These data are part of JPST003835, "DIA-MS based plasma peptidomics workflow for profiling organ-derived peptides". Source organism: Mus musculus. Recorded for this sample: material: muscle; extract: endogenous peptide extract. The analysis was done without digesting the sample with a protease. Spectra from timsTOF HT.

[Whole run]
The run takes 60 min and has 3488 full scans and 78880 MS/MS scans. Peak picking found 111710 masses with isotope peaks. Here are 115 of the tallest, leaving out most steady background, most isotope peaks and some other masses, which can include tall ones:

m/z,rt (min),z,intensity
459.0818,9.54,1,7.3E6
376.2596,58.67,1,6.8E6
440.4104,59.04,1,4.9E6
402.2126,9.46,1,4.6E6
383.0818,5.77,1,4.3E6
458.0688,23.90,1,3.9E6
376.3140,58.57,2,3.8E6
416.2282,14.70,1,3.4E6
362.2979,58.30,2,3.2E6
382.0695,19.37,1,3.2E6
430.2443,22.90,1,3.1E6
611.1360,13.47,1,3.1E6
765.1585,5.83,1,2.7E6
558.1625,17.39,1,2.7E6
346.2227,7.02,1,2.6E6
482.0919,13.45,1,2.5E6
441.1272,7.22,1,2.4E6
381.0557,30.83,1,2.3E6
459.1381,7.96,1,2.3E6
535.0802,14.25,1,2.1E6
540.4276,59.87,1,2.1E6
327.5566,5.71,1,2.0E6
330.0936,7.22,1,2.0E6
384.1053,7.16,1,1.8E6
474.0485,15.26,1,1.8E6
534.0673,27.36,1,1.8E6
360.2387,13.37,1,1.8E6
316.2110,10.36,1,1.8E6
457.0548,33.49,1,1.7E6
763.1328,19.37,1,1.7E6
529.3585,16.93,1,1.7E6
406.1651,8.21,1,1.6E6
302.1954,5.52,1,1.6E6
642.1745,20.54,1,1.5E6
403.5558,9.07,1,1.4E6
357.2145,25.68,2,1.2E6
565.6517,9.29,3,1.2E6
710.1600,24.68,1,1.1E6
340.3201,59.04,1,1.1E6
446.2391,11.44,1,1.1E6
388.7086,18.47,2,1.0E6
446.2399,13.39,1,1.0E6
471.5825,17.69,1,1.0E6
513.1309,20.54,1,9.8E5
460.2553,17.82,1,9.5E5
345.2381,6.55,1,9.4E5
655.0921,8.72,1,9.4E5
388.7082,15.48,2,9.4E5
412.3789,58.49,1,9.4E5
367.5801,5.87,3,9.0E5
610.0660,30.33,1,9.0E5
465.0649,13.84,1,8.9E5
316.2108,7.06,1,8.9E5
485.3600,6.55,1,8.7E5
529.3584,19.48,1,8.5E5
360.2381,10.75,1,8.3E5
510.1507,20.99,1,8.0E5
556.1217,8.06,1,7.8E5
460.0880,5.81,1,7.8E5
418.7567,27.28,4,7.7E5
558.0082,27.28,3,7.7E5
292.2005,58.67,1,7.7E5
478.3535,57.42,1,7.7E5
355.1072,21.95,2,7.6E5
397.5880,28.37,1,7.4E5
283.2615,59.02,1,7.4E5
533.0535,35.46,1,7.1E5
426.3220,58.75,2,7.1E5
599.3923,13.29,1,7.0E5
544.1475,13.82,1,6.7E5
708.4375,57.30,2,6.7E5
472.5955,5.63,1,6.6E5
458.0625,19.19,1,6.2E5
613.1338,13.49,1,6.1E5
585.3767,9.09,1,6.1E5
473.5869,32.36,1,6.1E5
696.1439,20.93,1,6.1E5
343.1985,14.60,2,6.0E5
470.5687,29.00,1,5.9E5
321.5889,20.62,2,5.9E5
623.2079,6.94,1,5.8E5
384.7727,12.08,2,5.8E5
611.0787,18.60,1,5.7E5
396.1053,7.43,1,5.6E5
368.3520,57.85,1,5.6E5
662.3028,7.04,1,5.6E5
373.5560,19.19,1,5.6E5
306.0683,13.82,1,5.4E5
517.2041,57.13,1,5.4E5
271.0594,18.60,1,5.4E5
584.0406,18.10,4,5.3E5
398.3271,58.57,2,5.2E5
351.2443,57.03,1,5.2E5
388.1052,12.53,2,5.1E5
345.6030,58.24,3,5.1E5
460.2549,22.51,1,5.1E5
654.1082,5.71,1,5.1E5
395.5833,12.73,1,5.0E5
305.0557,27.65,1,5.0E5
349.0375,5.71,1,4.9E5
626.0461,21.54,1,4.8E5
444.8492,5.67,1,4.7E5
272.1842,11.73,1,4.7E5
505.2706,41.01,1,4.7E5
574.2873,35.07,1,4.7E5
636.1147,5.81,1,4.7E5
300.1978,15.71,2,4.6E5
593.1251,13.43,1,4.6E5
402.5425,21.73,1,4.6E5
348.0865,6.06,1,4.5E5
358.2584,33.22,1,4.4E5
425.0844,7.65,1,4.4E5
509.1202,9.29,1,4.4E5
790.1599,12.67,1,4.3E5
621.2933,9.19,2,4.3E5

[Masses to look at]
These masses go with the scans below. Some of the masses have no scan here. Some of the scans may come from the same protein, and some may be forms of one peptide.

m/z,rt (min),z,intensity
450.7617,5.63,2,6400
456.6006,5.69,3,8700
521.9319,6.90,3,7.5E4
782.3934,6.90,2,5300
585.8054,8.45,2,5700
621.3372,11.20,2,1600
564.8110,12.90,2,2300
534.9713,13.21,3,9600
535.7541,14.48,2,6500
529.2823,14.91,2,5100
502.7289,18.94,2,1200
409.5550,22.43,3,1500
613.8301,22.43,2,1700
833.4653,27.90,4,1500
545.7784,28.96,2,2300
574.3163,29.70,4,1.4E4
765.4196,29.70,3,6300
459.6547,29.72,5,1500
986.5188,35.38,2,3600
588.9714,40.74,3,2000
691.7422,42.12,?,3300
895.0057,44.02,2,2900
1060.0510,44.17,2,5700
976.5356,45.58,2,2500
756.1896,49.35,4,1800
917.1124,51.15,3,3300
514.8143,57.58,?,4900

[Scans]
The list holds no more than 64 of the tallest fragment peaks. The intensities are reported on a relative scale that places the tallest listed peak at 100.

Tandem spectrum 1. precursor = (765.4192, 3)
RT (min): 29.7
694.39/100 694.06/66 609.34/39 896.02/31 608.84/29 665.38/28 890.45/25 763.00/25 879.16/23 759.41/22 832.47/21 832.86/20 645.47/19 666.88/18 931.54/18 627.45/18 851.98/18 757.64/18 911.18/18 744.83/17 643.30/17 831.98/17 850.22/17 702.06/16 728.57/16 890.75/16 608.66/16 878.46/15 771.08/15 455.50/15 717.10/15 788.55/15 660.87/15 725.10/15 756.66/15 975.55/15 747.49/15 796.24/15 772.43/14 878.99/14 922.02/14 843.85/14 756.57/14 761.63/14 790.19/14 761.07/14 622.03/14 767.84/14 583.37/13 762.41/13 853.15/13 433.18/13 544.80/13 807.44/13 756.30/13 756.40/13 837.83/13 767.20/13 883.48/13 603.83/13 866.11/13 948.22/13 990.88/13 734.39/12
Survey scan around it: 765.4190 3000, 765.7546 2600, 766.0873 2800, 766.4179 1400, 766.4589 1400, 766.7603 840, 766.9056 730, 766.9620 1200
Peak labels: 433.18 -> b4+; 544.80 -> b10++; 603.83 -> y10++; 608.84 -> b11++; 665.38 -> b12++; 694.06 -> y18+++; 694.39 -> y18+++ isotope; 759.41 -> p-H2O+++; 831.98 -> y14++; 832.47 -> y14++ isotope; 878.46 -> y7+; 896.02 -> y15++; 931.54 -> y16++
Top hit: VDMSAKSKIQKLSKAMREML [fairly high, 90%]

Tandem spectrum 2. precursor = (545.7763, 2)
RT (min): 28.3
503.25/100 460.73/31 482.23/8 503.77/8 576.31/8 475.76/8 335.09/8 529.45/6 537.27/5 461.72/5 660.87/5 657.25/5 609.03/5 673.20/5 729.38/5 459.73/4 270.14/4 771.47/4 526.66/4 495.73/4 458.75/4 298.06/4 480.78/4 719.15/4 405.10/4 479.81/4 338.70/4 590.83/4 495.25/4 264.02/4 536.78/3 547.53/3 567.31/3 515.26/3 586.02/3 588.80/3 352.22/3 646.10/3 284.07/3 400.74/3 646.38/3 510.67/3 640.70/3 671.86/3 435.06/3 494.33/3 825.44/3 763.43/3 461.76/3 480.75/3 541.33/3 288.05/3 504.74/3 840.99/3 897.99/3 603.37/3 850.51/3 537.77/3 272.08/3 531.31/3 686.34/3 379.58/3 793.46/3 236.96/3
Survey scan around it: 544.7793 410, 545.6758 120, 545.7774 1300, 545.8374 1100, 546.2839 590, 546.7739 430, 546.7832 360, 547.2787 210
Peak labels: -
Top hit: no peptide assigned

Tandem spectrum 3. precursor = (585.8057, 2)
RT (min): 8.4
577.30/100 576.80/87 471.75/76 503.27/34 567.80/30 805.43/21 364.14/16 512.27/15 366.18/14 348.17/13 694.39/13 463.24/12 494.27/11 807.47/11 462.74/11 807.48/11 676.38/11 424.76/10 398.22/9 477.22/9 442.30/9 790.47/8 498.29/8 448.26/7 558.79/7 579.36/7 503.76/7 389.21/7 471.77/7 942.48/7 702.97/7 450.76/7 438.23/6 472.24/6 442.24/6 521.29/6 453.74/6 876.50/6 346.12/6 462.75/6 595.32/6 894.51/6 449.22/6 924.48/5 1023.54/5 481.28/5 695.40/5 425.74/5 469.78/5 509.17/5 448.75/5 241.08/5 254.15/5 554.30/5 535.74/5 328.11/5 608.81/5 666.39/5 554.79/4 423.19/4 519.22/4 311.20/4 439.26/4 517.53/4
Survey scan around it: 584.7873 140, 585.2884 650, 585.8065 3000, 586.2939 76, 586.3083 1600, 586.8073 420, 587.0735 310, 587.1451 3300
Peak labels: 346.12 -> y3-H2O+; 348.17 -> b3-H2O+; 364.14 -> y3+; 366.18 -> b3+; 449.22 -> b4-H2O+; 462.74 -> y8-H2O++; 463.24 -> y8-H2O++ isotope; 471.75 -> y8++; 477.22 -> y4+; 503.27 -> b9-H2O++; 503.76 -> b9-NH3++; 512.27 -> b9++; 521.29 -> y9++; 576.80 -> p-H2O++; 577.30 -> b5-H2O+; 595.32 -> b5+; 666.39 -> a6+; 676.38 -> b6-H2O+; 694.39 -> b6+; 805.43 -> y7+; 807.47 -> b7+; 876.50 -> b8-H2O+; 894.51 -> b8+; 924.48 -> y8-H2O+; 942.48 -> y8+; 1023.54 -> b9+
Top hit: EVHTKVISEE [fairly high, 90%]

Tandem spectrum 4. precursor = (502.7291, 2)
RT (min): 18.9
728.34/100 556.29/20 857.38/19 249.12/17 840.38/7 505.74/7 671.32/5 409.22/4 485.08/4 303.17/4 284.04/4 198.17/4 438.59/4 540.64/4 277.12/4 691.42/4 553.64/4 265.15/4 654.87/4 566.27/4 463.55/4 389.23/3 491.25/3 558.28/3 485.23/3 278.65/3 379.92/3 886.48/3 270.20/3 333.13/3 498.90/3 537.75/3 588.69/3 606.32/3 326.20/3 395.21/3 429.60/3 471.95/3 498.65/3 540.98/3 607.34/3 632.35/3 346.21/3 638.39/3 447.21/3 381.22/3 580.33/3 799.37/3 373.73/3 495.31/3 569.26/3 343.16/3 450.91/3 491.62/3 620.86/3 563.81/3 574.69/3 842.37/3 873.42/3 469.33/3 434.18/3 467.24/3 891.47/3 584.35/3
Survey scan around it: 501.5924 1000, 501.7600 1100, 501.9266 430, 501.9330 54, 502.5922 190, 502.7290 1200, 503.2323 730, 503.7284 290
Peak labels: 249.12 -> a2+; 277.12 -> b2+; 278.65 -> y4++; 409.22 -> y3+; 467.24 -> int FYR; 556.29 -> y4+; 671.32 -> y5+; 728.34 -> y6+; 857.38 -> y7+
Top hit: FEGDFYRA [high, 99%]

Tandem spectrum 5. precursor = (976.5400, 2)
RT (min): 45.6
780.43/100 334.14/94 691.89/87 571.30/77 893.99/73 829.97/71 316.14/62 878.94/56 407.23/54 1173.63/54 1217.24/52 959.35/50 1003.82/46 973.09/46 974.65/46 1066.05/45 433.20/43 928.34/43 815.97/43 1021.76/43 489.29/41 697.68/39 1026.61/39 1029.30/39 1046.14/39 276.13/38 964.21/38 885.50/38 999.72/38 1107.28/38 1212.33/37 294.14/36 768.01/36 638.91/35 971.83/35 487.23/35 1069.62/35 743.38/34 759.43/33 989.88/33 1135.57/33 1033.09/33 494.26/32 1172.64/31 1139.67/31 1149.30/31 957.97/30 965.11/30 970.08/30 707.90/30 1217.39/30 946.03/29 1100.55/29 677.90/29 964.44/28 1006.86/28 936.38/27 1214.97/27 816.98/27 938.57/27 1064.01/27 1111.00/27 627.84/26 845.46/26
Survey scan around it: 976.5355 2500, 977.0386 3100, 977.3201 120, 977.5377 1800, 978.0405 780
Peak labels: 276.13 -> y2-H2O+; 294.14 -> y2+; 334.14 -> b3-H2O+; 407.23 -> y3+; 433.20 -> b4-H2O+; 691.89 -> b13++; 780.43 -> y6+; 829.97 -> b15++; 893.99 -> b16++; 1172.64 -> b11+
Top hit: YTSVAPVLRGQPIYIQF [fairly high, 90%]

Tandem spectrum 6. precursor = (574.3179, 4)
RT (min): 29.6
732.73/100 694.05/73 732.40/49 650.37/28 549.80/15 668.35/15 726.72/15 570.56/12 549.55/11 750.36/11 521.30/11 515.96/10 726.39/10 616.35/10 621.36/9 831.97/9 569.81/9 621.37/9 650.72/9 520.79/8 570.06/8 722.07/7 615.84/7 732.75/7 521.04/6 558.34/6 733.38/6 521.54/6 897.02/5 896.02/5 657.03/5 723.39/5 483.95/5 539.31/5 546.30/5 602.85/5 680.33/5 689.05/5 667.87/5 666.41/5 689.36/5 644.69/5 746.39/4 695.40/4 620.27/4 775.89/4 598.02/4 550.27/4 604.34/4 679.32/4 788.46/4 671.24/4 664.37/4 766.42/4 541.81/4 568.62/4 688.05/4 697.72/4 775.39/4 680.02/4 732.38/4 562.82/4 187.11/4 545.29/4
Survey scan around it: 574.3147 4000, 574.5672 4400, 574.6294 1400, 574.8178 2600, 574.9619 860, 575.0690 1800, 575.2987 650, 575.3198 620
The same neutral mass as scan 1, in a different charge state and at about the same time. Shared peaks include scan 1's y14++, y15++ and y18+++.
Peak labels: 187.11 -> a2+; 520.79 -> y18++++; 521.04 -> y18++++ isotope; 521.30 -> y18++++ 2nd isotope; 539.31 -> b15+++; 549.55 -> y19++++; 549.80 -> y19++++ isotope; 569.81 -> p-H2O++++; 570.06 -> p-NH3++++; 621.36 -> y16+++; 650.37 -> y17+++; 667.87 -> y11++; 694.05 -> y18+++; 732.40 -> y19+++; 732.73 -> y19+++ isotope; 750.36 -> y6+; 788.46 -> y13++; 831.97 -> y14++; 896.02 -> y15++
Top hit: VDMSAKSKIQKLSKAMREML [high, 99%]

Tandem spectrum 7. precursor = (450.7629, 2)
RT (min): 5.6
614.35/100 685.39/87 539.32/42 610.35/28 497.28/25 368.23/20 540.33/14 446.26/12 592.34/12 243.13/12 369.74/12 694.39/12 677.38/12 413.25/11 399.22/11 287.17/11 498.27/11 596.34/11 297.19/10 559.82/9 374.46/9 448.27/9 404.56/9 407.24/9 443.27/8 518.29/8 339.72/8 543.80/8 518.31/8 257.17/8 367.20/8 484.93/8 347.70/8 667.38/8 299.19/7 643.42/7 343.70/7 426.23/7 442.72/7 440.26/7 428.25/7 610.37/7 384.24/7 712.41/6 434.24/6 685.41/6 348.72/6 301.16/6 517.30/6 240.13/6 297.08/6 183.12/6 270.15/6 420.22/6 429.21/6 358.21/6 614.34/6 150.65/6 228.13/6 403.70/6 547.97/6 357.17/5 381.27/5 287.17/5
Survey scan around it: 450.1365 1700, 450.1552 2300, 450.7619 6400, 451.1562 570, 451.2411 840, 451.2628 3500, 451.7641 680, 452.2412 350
Peak labels: 228.13 -> b5++; 270.15 -> b3-NH3+; 287.17 -> b3+; 347.70 -> b7-H2O++; 367.20 -> b4-NH3+; 368.23 -> int KAPA; 407.24 -> y8++; 413.25 -> b8++; 426.23 -> int PAKE; 428.25 -> y4-H2O+; 446.26 -> y4+; 517.30 -> y5+; 539.32 -> int PAKEL; 596.34 -> y6-H2O+; 614.35 -> y6+; 667.38 -> y7-H2O+; 685.39 -> y7+; 694.39 -> b7-H2O+; 712.41 -> b7+
Top hit: SKAPAKELG [high, 99%]

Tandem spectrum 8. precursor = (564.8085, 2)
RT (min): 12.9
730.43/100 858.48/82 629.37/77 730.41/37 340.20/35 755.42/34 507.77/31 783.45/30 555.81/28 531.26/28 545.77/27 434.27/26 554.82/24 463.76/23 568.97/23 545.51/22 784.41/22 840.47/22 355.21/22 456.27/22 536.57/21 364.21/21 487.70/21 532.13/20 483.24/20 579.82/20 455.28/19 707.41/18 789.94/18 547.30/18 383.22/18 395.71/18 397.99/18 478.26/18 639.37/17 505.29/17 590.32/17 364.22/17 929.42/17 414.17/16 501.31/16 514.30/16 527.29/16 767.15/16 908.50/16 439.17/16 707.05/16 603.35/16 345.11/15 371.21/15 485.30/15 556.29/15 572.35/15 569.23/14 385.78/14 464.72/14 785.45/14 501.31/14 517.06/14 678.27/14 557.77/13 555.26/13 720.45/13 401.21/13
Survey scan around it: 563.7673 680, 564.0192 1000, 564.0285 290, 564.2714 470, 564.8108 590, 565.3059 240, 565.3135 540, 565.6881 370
Peak labels: 501.31 -> y5+; 527.29 -> b13++; 555.81 -> p-H2O++; 572.35 -> y6+; 629.37 -> y7+; 783.45 -> y9-H2O+; 784.41 -> b10+; 840.47 -> y10-H2O+; 858.48 -> y10+
Top hit: AGAAGATGARGLVG [high, 99%]

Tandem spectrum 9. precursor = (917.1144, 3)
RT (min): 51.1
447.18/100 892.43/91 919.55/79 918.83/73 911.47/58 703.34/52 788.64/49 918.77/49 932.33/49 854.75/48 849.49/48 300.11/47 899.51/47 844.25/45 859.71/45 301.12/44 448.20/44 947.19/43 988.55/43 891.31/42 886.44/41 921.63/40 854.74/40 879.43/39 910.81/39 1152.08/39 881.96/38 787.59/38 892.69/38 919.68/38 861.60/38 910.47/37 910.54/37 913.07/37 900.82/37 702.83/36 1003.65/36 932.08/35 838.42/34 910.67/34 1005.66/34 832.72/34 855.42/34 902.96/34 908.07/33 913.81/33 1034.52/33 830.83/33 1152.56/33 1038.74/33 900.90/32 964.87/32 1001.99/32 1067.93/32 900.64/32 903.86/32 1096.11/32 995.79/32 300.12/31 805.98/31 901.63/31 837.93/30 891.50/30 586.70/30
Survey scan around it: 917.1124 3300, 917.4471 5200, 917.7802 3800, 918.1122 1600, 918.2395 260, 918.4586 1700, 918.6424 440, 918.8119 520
Peak labels: 300.12 -> b3+; 447.18 -> b4+; 702.83 -> y12++; 837.93 -> b15++; 879.43 -> y23+++; 902.96 -> b16-NH3++; 911.47 -> b16++; 1152.08 -> y20++
Top hit: (ac)-ADAFVGTWKLVDSKNFDDYMKSLG [low, 60%]

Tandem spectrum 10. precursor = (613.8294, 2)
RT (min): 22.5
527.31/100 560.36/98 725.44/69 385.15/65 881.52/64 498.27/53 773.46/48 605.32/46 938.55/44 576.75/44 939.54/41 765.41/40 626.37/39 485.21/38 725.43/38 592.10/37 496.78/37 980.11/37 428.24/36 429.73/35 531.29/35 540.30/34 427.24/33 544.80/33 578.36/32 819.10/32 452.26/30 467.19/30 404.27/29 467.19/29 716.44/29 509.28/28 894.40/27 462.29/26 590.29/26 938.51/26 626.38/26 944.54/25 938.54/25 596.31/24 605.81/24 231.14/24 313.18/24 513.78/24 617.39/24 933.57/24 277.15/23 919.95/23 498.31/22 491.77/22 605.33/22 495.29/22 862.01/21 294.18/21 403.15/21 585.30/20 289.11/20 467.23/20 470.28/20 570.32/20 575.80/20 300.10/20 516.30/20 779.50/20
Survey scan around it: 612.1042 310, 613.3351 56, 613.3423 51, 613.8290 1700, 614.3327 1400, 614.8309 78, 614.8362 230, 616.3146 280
Peak labels: 277.15 -> y2-NH3+; 289.11 -> b3+; 294.18 -> y2+; 313.18 -> int GGVV; 385.15 -> b5-H2O+; 467.23 -> b10++; 485.21 -> b6-NH3+; 498.27 -> y4+; 531.29 -> b11++; 570.32 -> y11++; 605.32 -> p-NH3++; 626.37 -> y5+; 725.44 -> y6+; 881.52 -> y8+; 938.54 -> y9+
Top hit: SSNGGVVKGFKF [high, 99%]

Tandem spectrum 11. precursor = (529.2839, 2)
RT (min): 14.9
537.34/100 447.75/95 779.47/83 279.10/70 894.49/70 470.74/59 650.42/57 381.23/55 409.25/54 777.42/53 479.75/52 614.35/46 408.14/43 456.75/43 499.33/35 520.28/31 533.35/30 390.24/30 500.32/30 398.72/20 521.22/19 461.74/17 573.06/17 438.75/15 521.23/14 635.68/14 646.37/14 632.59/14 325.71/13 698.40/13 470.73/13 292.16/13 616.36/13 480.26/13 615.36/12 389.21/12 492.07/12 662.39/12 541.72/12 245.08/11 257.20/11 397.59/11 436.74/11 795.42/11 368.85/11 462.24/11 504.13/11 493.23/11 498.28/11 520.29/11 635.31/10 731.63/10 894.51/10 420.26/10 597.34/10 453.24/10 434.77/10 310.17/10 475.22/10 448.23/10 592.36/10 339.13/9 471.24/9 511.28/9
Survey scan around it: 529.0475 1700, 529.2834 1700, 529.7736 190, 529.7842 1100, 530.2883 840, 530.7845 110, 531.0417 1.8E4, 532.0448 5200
Peak labels: 245.08 -> int DE; 279.10 -> b2+; 292.16 -> int KY; 325.71 -> y5++; 381.23 -> y6-H2O++; 389.21 -> b6++; 390.24 -> y6++; 408.14 -> b3+; 409.25 -> y3+; 420.26 -> int KKY; 438.75 -> y7-H2O++; 447.75 -> y7++; 461.74 -> b7-H2O++; 470.74 -> b7++; 493.23 -> a4+; 520.28 -> p-H2O++; 521.22 -> b4+; 533.35 -> int IKKY; 537.34 -> y4+; 650.42 -> y5+; 777.42 -> b6+; 779.47 -> y6+; 894.49 -> y7+
Top hit: YDEIKKYV [high, 99%]

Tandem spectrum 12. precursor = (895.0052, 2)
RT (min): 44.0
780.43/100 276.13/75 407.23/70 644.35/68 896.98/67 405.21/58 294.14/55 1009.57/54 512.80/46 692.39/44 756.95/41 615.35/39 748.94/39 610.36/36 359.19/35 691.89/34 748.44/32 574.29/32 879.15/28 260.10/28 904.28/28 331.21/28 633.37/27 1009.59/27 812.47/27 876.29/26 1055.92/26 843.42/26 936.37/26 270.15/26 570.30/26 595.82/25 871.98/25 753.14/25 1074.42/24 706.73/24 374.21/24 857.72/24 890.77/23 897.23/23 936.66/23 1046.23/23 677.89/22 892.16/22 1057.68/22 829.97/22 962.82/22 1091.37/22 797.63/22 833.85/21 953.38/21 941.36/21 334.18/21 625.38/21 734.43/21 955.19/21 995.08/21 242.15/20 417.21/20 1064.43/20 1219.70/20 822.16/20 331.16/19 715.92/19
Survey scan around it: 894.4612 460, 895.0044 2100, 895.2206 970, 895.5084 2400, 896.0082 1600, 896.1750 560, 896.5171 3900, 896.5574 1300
Relative to scan 5, the neutral mass is about 163.07 Da lighter. The peaks in common include that scan's y2+, y3+ and y6+. Shifted by that mass, divided by the ion's charge: scan 5's b11+ to 1009.57 (b10+ here), b13++ to 610.36 (b12++ here), b15++ to 748.44 (b14++ here), b16++ to 812.47 (b15++ here).
Peak labels: 270.15 -> b3-H2O+; 294.14 -> y2+; 359.19 -> b4+; 374.21 -> int PIY; 405.21 -> int YIQ; 407.23 -> y3+; 570.30 -> y4+; 610.36 -> b12++; 615.35 -> int PIYIQ; 691.89 -> b13++; 692.39 -> b13++ isotope; 715.92 -> y12++; 748.44 -> b14++; 780.43 -> y6+; 812.47 -> b15++; 1009.57 -> b10+; 1219.70 -> b12+
Top hit: TSVAPVLRGQPIYIQF [fairly high, 90%]

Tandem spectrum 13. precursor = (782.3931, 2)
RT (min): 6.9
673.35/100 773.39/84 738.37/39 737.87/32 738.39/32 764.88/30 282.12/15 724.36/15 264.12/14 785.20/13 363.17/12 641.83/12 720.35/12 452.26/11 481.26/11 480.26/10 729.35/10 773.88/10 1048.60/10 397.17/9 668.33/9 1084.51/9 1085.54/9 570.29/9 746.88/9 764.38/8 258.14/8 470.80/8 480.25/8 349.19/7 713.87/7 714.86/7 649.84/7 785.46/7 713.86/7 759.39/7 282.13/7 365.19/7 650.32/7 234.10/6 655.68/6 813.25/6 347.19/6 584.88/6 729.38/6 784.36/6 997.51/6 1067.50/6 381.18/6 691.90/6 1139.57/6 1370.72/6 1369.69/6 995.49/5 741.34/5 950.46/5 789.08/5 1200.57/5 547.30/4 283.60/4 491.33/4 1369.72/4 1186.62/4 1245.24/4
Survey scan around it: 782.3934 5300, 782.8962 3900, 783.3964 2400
Peak labels: 282.12 -> b3+; 347.19 -> y3+; 363.17 -> b4-H2O+; 381.18 -> b4+; 452.26 -> a5+; 480.26 -> b5+; 641.83 -> y11++; 650.32 -> b7-H2O+; 668.33 -> b7+; 673.35 -> b12++; 713.86 -> y13++; 729.35 -> b13-NH3++; 737.87 -> b13++; 738.37 -> b13++ isotope; 773.39 -> p-H2O++; 773.88 -> p-NH3++; 997.51 -> y8+; 1067.50 -> y9-NH3+; 1084.51 -> y9+; 1200.57 -> b11-NH3+; 1369.69 -> y12+
Top hit: HGSVVSTRTYEKEA [high, 99%]

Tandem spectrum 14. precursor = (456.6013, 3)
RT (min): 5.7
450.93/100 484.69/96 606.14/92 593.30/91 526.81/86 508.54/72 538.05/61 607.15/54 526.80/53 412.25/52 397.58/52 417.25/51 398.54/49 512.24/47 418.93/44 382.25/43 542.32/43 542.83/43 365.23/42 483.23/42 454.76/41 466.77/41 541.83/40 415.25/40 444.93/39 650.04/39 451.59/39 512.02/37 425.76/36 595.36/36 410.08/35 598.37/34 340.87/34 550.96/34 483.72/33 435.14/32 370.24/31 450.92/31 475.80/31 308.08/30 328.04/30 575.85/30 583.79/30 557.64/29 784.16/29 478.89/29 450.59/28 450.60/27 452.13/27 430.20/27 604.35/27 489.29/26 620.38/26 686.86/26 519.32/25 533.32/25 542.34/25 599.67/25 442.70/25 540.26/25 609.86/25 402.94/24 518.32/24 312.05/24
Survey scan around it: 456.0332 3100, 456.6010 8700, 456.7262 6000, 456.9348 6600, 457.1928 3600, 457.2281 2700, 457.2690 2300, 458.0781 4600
Peak labels: -
Top hit: not identified

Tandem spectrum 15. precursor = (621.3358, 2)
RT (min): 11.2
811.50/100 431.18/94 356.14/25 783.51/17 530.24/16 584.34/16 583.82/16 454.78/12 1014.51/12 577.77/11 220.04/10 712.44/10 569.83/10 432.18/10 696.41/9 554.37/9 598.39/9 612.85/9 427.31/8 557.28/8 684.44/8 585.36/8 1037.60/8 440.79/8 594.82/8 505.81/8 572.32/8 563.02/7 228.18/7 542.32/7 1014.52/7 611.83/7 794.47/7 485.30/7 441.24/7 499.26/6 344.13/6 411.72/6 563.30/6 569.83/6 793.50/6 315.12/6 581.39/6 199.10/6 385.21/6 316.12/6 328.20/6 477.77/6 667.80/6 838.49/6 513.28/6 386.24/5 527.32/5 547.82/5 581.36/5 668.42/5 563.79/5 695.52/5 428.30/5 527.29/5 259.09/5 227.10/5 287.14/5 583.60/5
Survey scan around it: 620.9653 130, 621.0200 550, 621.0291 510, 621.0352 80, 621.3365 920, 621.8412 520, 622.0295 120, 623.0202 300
Peak labels: 227.10 -> int PE; 259.09 -> int EE; 316.12 -> y3-H2O+; 356.14 -> int PEE; 431.18 -> y4+; 454.78 -> b8++; 485.30 -> b4+; 530.24 -> y5+; 563.30 -> y10-NH3++; 581.36 -> b5-NH3+; 583.82 -> b10++; 598.39 -> b5+; 684.44 -> a6+; 712.44 -> b6+; 783.51 -> a7+; 793.50 -> b7-H2O+; 794.47 -> b7-NH3+; 811.50 -> b7+; 1014.51 -> y9+; 1037.60 -> b9+
Top hit: VKEKLNVPEEG [fairly high, 90%]

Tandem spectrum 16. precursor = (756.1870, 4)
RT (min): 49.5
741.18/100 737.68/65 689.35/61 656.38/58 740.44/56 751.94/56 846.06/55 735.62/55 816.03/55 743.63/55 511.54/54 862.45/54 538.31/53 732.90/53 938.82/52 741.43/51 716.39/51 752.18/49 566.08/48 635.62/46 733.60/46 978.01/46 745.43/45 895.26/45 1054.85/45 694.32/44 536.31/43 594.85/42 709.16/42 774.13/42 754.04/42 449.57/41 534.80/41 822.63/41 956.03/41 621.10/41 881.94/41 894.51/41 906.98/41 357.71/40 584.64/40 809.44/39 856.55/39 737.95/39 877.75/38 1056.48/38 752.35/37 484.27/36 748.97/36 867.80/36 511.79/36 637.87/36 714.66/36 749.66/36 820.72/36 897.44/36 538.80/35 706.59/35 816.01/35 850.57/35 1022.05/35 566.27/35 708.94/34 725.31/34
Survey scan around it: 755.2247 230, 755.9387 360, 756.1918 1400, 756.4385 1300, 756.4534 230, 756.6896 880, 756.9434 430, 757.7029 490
Peak labels: -
Top hit: none found

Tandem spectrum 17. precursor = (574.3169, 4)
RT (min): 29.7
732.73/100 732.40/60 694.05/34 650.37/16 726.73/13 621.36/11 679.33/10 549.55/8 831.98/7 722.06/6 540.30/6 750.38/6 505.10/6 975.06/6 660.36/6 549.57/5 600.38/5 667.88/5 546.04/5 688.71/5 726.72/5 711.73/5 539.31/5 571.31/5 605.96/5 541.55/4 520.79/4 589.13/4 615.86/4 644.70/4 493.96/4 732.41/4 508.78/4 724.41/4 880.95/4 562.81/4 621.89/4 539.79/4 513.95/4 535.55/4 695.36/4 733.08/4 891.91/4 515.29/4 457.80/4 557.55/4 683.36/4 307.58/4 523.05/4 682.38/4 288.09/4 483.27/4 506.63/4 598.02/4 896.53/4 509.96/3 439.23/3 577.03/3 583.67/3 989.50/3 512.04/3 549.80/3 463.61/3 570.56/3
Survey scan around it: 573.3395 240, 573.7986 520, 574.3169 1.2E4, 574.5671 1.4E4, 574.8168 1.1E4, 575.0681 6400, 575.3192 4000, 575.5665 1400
The same precursor as scan 6 and at about the same time. Shared peaks include that scan's y11++, y14++, y16+++, y17+++, y18+++, y18++++, y19+++ and y19++++.
Peak labels: 483.27 -> y12+++; 520.79 -> y18++++; 539.31 -> b15+++; 539.79 -> y9++; 549.55 -> y19++++; 549.80 -> y19++++ isotope; 621.36 -> y16+++; 650.37 -> y17+++; 667.88 -> y11++; 679.33 -> y5+; 694.05 -> y18+++; 724.41 -> y12++; 732.40 -> y19+++; 732.73 -> y19+++ isotope; 750.38 -> y6+; 831.98 -> y14++; 975.06 -> y17++
Top hit: VDMSAKSKIQKLSKAMREML [high, 99%]

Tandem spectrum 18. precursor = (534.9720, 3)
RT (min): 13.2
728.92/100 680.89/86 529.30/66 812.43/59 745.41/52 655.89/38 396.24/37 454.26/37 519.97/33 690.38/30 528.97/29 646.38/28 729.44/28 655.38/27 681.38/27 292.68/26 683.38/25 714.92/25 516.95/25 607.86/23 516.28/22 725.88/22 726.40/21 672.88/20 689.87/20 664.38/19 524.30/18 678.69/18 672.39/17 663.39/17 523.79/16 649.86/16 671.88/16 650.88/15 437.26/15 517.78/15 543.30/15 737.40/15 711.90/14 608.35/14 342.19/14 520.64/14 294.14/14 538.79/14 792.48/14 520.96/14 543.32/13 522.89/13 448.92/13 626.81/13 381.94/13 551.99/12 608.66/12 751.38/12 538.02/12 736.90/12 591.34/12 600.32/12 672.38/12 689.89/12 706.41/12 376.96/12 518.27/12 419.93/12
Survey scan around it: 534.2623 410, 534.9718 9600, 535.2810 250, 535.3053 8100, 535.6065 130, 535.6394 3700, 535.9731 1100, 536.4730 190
Peak labels: 294.14 -> y2+; 342.19 -> b6++; 396.24 -> y6++; 454.26 -> y11+++; 528.97 -> p-H2O+++; 529.30 -> p-NH3+++; 646.38 -> b11-H2O++; 655.38 -> b11++; 663.39 -> y5+; 671.88 -> y11-H2O++; 672.38 -> y11-NH3++; 672.39 -> y11-H2O++ isotope; 672.88 -> y11-H2O++ 2nd isotope; 680.89 -> y11++; 683.38 -> b6+; 728.92 -> b12++; 736.90 -> y12-NH3++; 737.40 -> y12-NH3++ isotope; 745.41 -> y12++; 812.43 -> b7+
Top hit: LENRVAEKQKLFQ [high, 99%]

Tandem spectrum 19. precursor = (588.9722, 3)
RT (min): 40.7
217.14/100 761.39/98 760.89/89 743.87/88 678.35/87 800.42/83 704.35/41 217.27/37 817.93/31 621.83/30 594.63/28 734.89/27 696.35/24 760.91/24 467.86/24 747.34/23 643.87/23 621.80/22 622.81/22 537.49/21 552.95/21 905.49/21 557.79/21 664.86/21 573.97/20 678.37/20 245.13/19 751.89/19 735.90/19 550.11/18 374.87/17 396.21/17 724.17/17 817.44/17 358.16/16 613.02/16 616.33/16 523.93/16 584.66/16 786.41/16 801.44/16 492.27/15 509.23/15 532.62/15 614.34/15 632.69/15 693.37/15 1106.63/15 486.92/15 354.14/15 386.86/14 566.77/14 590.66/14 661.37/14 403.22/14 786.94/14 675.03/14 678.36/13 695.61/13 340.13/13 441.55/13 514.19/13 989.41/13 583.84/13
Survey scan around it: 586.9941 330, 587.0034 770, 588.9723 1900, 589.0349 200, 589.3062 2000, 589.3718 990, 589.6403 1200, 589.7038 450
Peak labels: 217.14 -> a2+; 245.13 -> b2+; 340.13 -> int SHD; 358.16 -> int DEL; 621.83 -> b10++; 622.81 -> y10++; 704.35 -> y11++; 743.87 -> b12++; 747.34 -> y6+; 751.89 -> y12-H2O++; 760.89 -> y12++; 800.42 -> b13++; 817.44 -> y13++; 905.49 -> b7+
Top hit: MIIYRDLISHDELF [high, 99%]

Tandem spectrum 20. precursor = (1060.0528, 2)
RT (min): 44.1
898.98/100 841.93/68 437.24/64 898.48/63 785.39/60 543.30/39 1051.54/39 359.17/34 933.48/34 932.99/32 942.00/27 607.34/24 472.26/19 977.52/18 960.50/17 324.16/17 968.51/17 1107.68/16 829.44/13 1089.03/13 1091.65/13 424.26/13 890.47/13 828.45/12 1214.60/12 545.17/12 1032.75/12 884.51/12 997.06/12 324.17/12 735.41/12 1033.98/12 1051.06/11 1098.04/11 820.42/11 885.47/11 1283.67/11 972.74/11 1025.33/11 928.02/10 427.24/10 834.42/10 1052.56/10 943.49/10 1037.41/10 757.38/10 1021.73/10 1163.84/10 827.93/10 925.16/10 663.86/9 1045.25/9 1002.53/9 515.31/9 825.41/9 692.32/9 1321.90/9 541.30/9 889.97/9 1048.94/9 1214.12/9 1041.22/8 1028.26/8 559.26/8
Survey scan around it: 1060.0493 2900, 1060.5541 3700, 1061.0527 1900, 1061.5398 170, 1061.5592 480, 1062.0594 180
Peak labels: 324.16 -> y3+; 359.17 -> b3+; 437.24 -> y4+; 472.26 -> b4+; 543.30 -> b5+; 607.34 -> y6+; 735.41 -> y7+; 785.39 -> b15++; 841.93 -> b16++; 889.97 -> b17-NH3++; 890.47 -> b17-NH3++ isotope; 898.48 -> b17++; 898.98 -> b17++ isotope; 932.99 -> b18-H2O++; 933.48 -> y9-NH3+; 942.00 -> b18++; 968.51 -> b19-H2O++; 977.52 -> b19++; 1051.06 -> p-H2O++; 1051.54 -> p-NH3++; 1283.67 -> b12+
Top hit: MNLLAENGRLGNTQGIISAF [high, 99%]

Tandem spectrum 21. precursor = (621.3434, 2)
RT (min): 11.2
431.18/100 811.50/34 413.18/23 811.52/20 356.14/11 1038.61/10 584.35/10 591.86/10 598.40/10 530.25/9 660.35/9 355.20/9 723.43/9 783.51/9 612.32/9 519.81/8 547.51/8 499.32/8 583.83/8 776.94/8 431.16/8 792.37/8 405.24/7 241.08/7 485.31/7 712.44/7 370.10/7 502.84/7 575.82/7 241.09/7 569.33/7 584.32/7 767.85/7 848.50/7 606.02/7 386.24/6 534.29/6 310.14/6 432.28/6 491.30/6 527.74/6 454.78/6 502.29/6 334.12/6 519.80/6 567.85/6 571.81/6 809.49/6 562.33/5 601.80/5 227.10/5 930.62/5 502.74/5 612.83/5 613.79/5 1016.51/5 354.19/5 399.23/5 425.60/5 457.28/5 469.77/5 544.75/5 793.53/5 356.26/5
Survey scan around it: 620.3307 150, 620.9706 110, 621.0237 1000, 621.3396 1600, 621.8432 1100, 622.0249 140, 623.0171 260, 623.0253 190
The same precursor as scan 15 and at about the same time. The peaks in common include scan 15's b4+, b5+, b6+, b7+, b8++, b10++, y4+ and y5+.
Peak labels: 334.12 -> y3+; 386.24 -> int KEK; 413.18 -> y4-H2O+; 431.18 -> y4+; 454.78 -> b8++; 485.31 -> b4+; 530.25 -> y5+; 571.81 -> y10++; 583.83 -> b10++; 598.40 -> b5+; 612.83 -> p-NH3++; 712.44 -> b6+; 783.51 -> a7+; 811.50 -> b7+
Top hit: VKEKLNVPEEG [high, 99%]

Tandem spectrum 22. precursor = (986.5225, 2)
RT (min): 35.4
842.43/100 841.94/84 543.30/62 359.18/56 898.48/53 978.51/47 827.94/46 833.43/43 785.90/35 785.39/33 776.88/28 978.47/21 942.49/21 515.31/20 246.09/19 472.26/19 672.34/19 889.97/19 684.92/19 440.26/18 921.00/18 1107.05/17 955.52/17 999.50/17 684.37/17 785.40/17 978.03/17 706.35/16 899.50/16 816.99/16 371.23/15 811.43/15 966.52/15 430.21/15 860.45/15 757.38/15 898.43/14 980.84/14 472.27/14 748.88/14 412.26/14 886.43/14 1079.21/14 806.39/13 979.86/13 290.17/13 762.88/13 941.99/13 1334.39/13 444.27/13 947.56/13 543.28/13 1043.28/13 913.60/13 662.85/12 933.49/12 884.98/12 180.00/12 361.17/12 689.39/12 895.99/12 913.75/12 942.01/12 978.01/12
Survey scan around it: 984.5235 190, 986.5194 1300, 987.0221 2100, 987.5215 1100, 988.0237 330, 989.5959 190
Compared with scan 20, this peptide measures about 147.06 Da lighter. Shared peaks include that scan's b3+, b4+, b5+, b15++, b16++, b17++ and b18++.
Peak labels: 246.09 -> b2+; 290.17 -> y3+; 359.18 -> b3+; 371.23 -> int GIIS; 444.27 -> a4+; 472.26 -> b4+; 543.30 -> b5+; 672.34 -> b6+; 689.39 -> y7+; 776.88 -> b15-NH3++; 785.39 -> b15++; 785.40 -> y8-H2O+; 785.90 -> b15++ isotope; 833.43 -> b16-NH3++; 841.94 -> b16++; 842.43 -> y9-H2O+; 860.45 -> y9+; 889.97 -> b17-NH3++; 898.48 -> b17++; 921.00 -> y18++; 933.49 -> b18-NH3++; 941.99 -> b18++; 942.49 -> b18++ isotope; 955.52 -> y10-H2O+; 978.01 -> p-NH3++; 999.50 -> b9+
Top hit: MNLLAENGRLGNTQGIISA [high, 99%]

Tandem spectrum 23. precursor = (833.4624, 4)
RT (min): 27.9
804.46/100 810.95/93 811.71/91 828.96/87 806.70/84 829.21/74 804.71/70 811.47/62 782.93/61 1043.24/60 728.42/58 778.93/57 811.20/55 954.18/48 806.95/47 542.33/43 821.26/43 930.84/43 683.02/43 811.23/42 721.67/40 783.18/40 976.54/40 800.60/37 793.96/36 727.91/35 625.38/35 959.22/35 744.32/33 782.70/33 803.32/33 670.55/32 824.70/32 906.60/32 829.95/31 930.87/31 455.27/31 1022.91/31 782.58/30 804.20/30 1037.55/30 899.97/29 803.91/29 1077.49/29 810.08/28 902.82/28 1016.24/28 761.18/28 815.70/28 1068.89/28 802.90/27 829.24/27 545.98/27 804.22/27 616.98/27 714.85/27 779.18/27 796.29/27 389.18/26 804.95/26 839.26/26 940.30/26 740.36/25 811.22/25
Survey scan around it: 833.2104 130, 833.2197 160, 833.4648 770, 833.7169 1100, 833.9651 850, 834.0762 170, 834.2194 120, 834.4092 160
Peak labels: -
Top hit: no confident match

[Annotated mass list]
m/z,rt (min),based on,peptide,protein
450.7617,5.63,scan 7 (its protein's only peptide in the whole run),SKAPAKELG,Jph1 (rests on one peptide)
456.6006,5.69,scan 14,unassigned,-
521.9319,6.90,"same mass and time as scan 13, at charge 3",HGSVVSTRTYEKEA,Fabp3
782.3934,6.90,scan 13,HGSVVSTRTYEKEA,Fabp3
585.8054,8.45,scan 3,EVHTKVISEE,Myh4
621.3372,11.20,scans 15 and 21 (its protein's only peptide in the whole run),VKEKLNVPEEG,Dhrs7c (rests on one peptide)
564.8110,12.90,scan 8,AGAAGATGARGLVG,Col1a2
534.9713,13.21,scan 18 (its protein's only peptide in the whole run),LENRVAEKQKLFQ,Cox7a1 (rests on one peptide)
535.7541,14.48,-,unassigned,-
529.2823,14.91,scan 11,YDEIKKYV,Slc25a4
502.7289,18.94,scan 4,FEGDFYRA,Col1a2
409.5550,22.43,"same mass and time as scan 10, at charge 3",SSNGGVVKGFKF,Ptbp1
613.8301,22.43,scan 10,SSNGGVVKGFKF,Ptbp1
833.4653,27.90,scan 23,unassigned,-
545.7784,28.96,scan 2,unassigned,-
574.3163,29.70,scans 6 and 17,VDMSAKSKIQKLSKAMREML,Atp5po
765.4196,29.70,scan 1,VDMSAKSKIQKLSKAMREML,Atp5po
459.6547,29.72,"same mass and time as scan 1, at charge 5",VDMSAKSKIQKLSKAMREML,Atp5po
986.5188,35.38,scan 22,MNLLAENGRLGNTQGIISA,Atp5po
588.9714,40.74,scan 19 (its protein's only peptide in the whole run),MIIYRDLISHDELF,Tpt1 (rests on one peptide)
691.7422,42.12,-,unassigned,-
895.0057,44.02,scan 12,TSVAPVLRGQPIYIQF,Ptbp1
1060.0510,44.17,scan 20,MNLLAENGRLGNTQGIISAF,Atp5po
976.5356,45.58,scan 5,YTSVAPVLRGQPIYIQF,Ptbp1
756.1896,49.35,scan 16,unassigned,-
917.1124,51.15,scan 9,(ac)-ADAFVGTWKLVDSKNFDDYMKSLG (uncertain),"Fabp3, if the peptide is right"
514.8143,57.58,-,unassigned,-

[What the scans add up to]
- Scans 1, 6, 17, 20 and 22: 3 peptides of ATP synthase peripheral stalk subunit OSCP, mitochondrial (Atp5po, Q9DB20). These scans cover residues 109-128 and 194-213 of its 213 residues.
- Scans 4 and 8: 2 peptides of Collagen alpha-2(I) chain (Col1a2, Q01149). These scans cover residues 339-352 and 1118-1125 of its 1372 residues.
- Scans 5, 10 and 12: 3 peptides of Polypyrimidine tract-binding protein 1 (Ptbp1, P17225). These scans cover residues 113-129 and 499-510 of its 555 residues.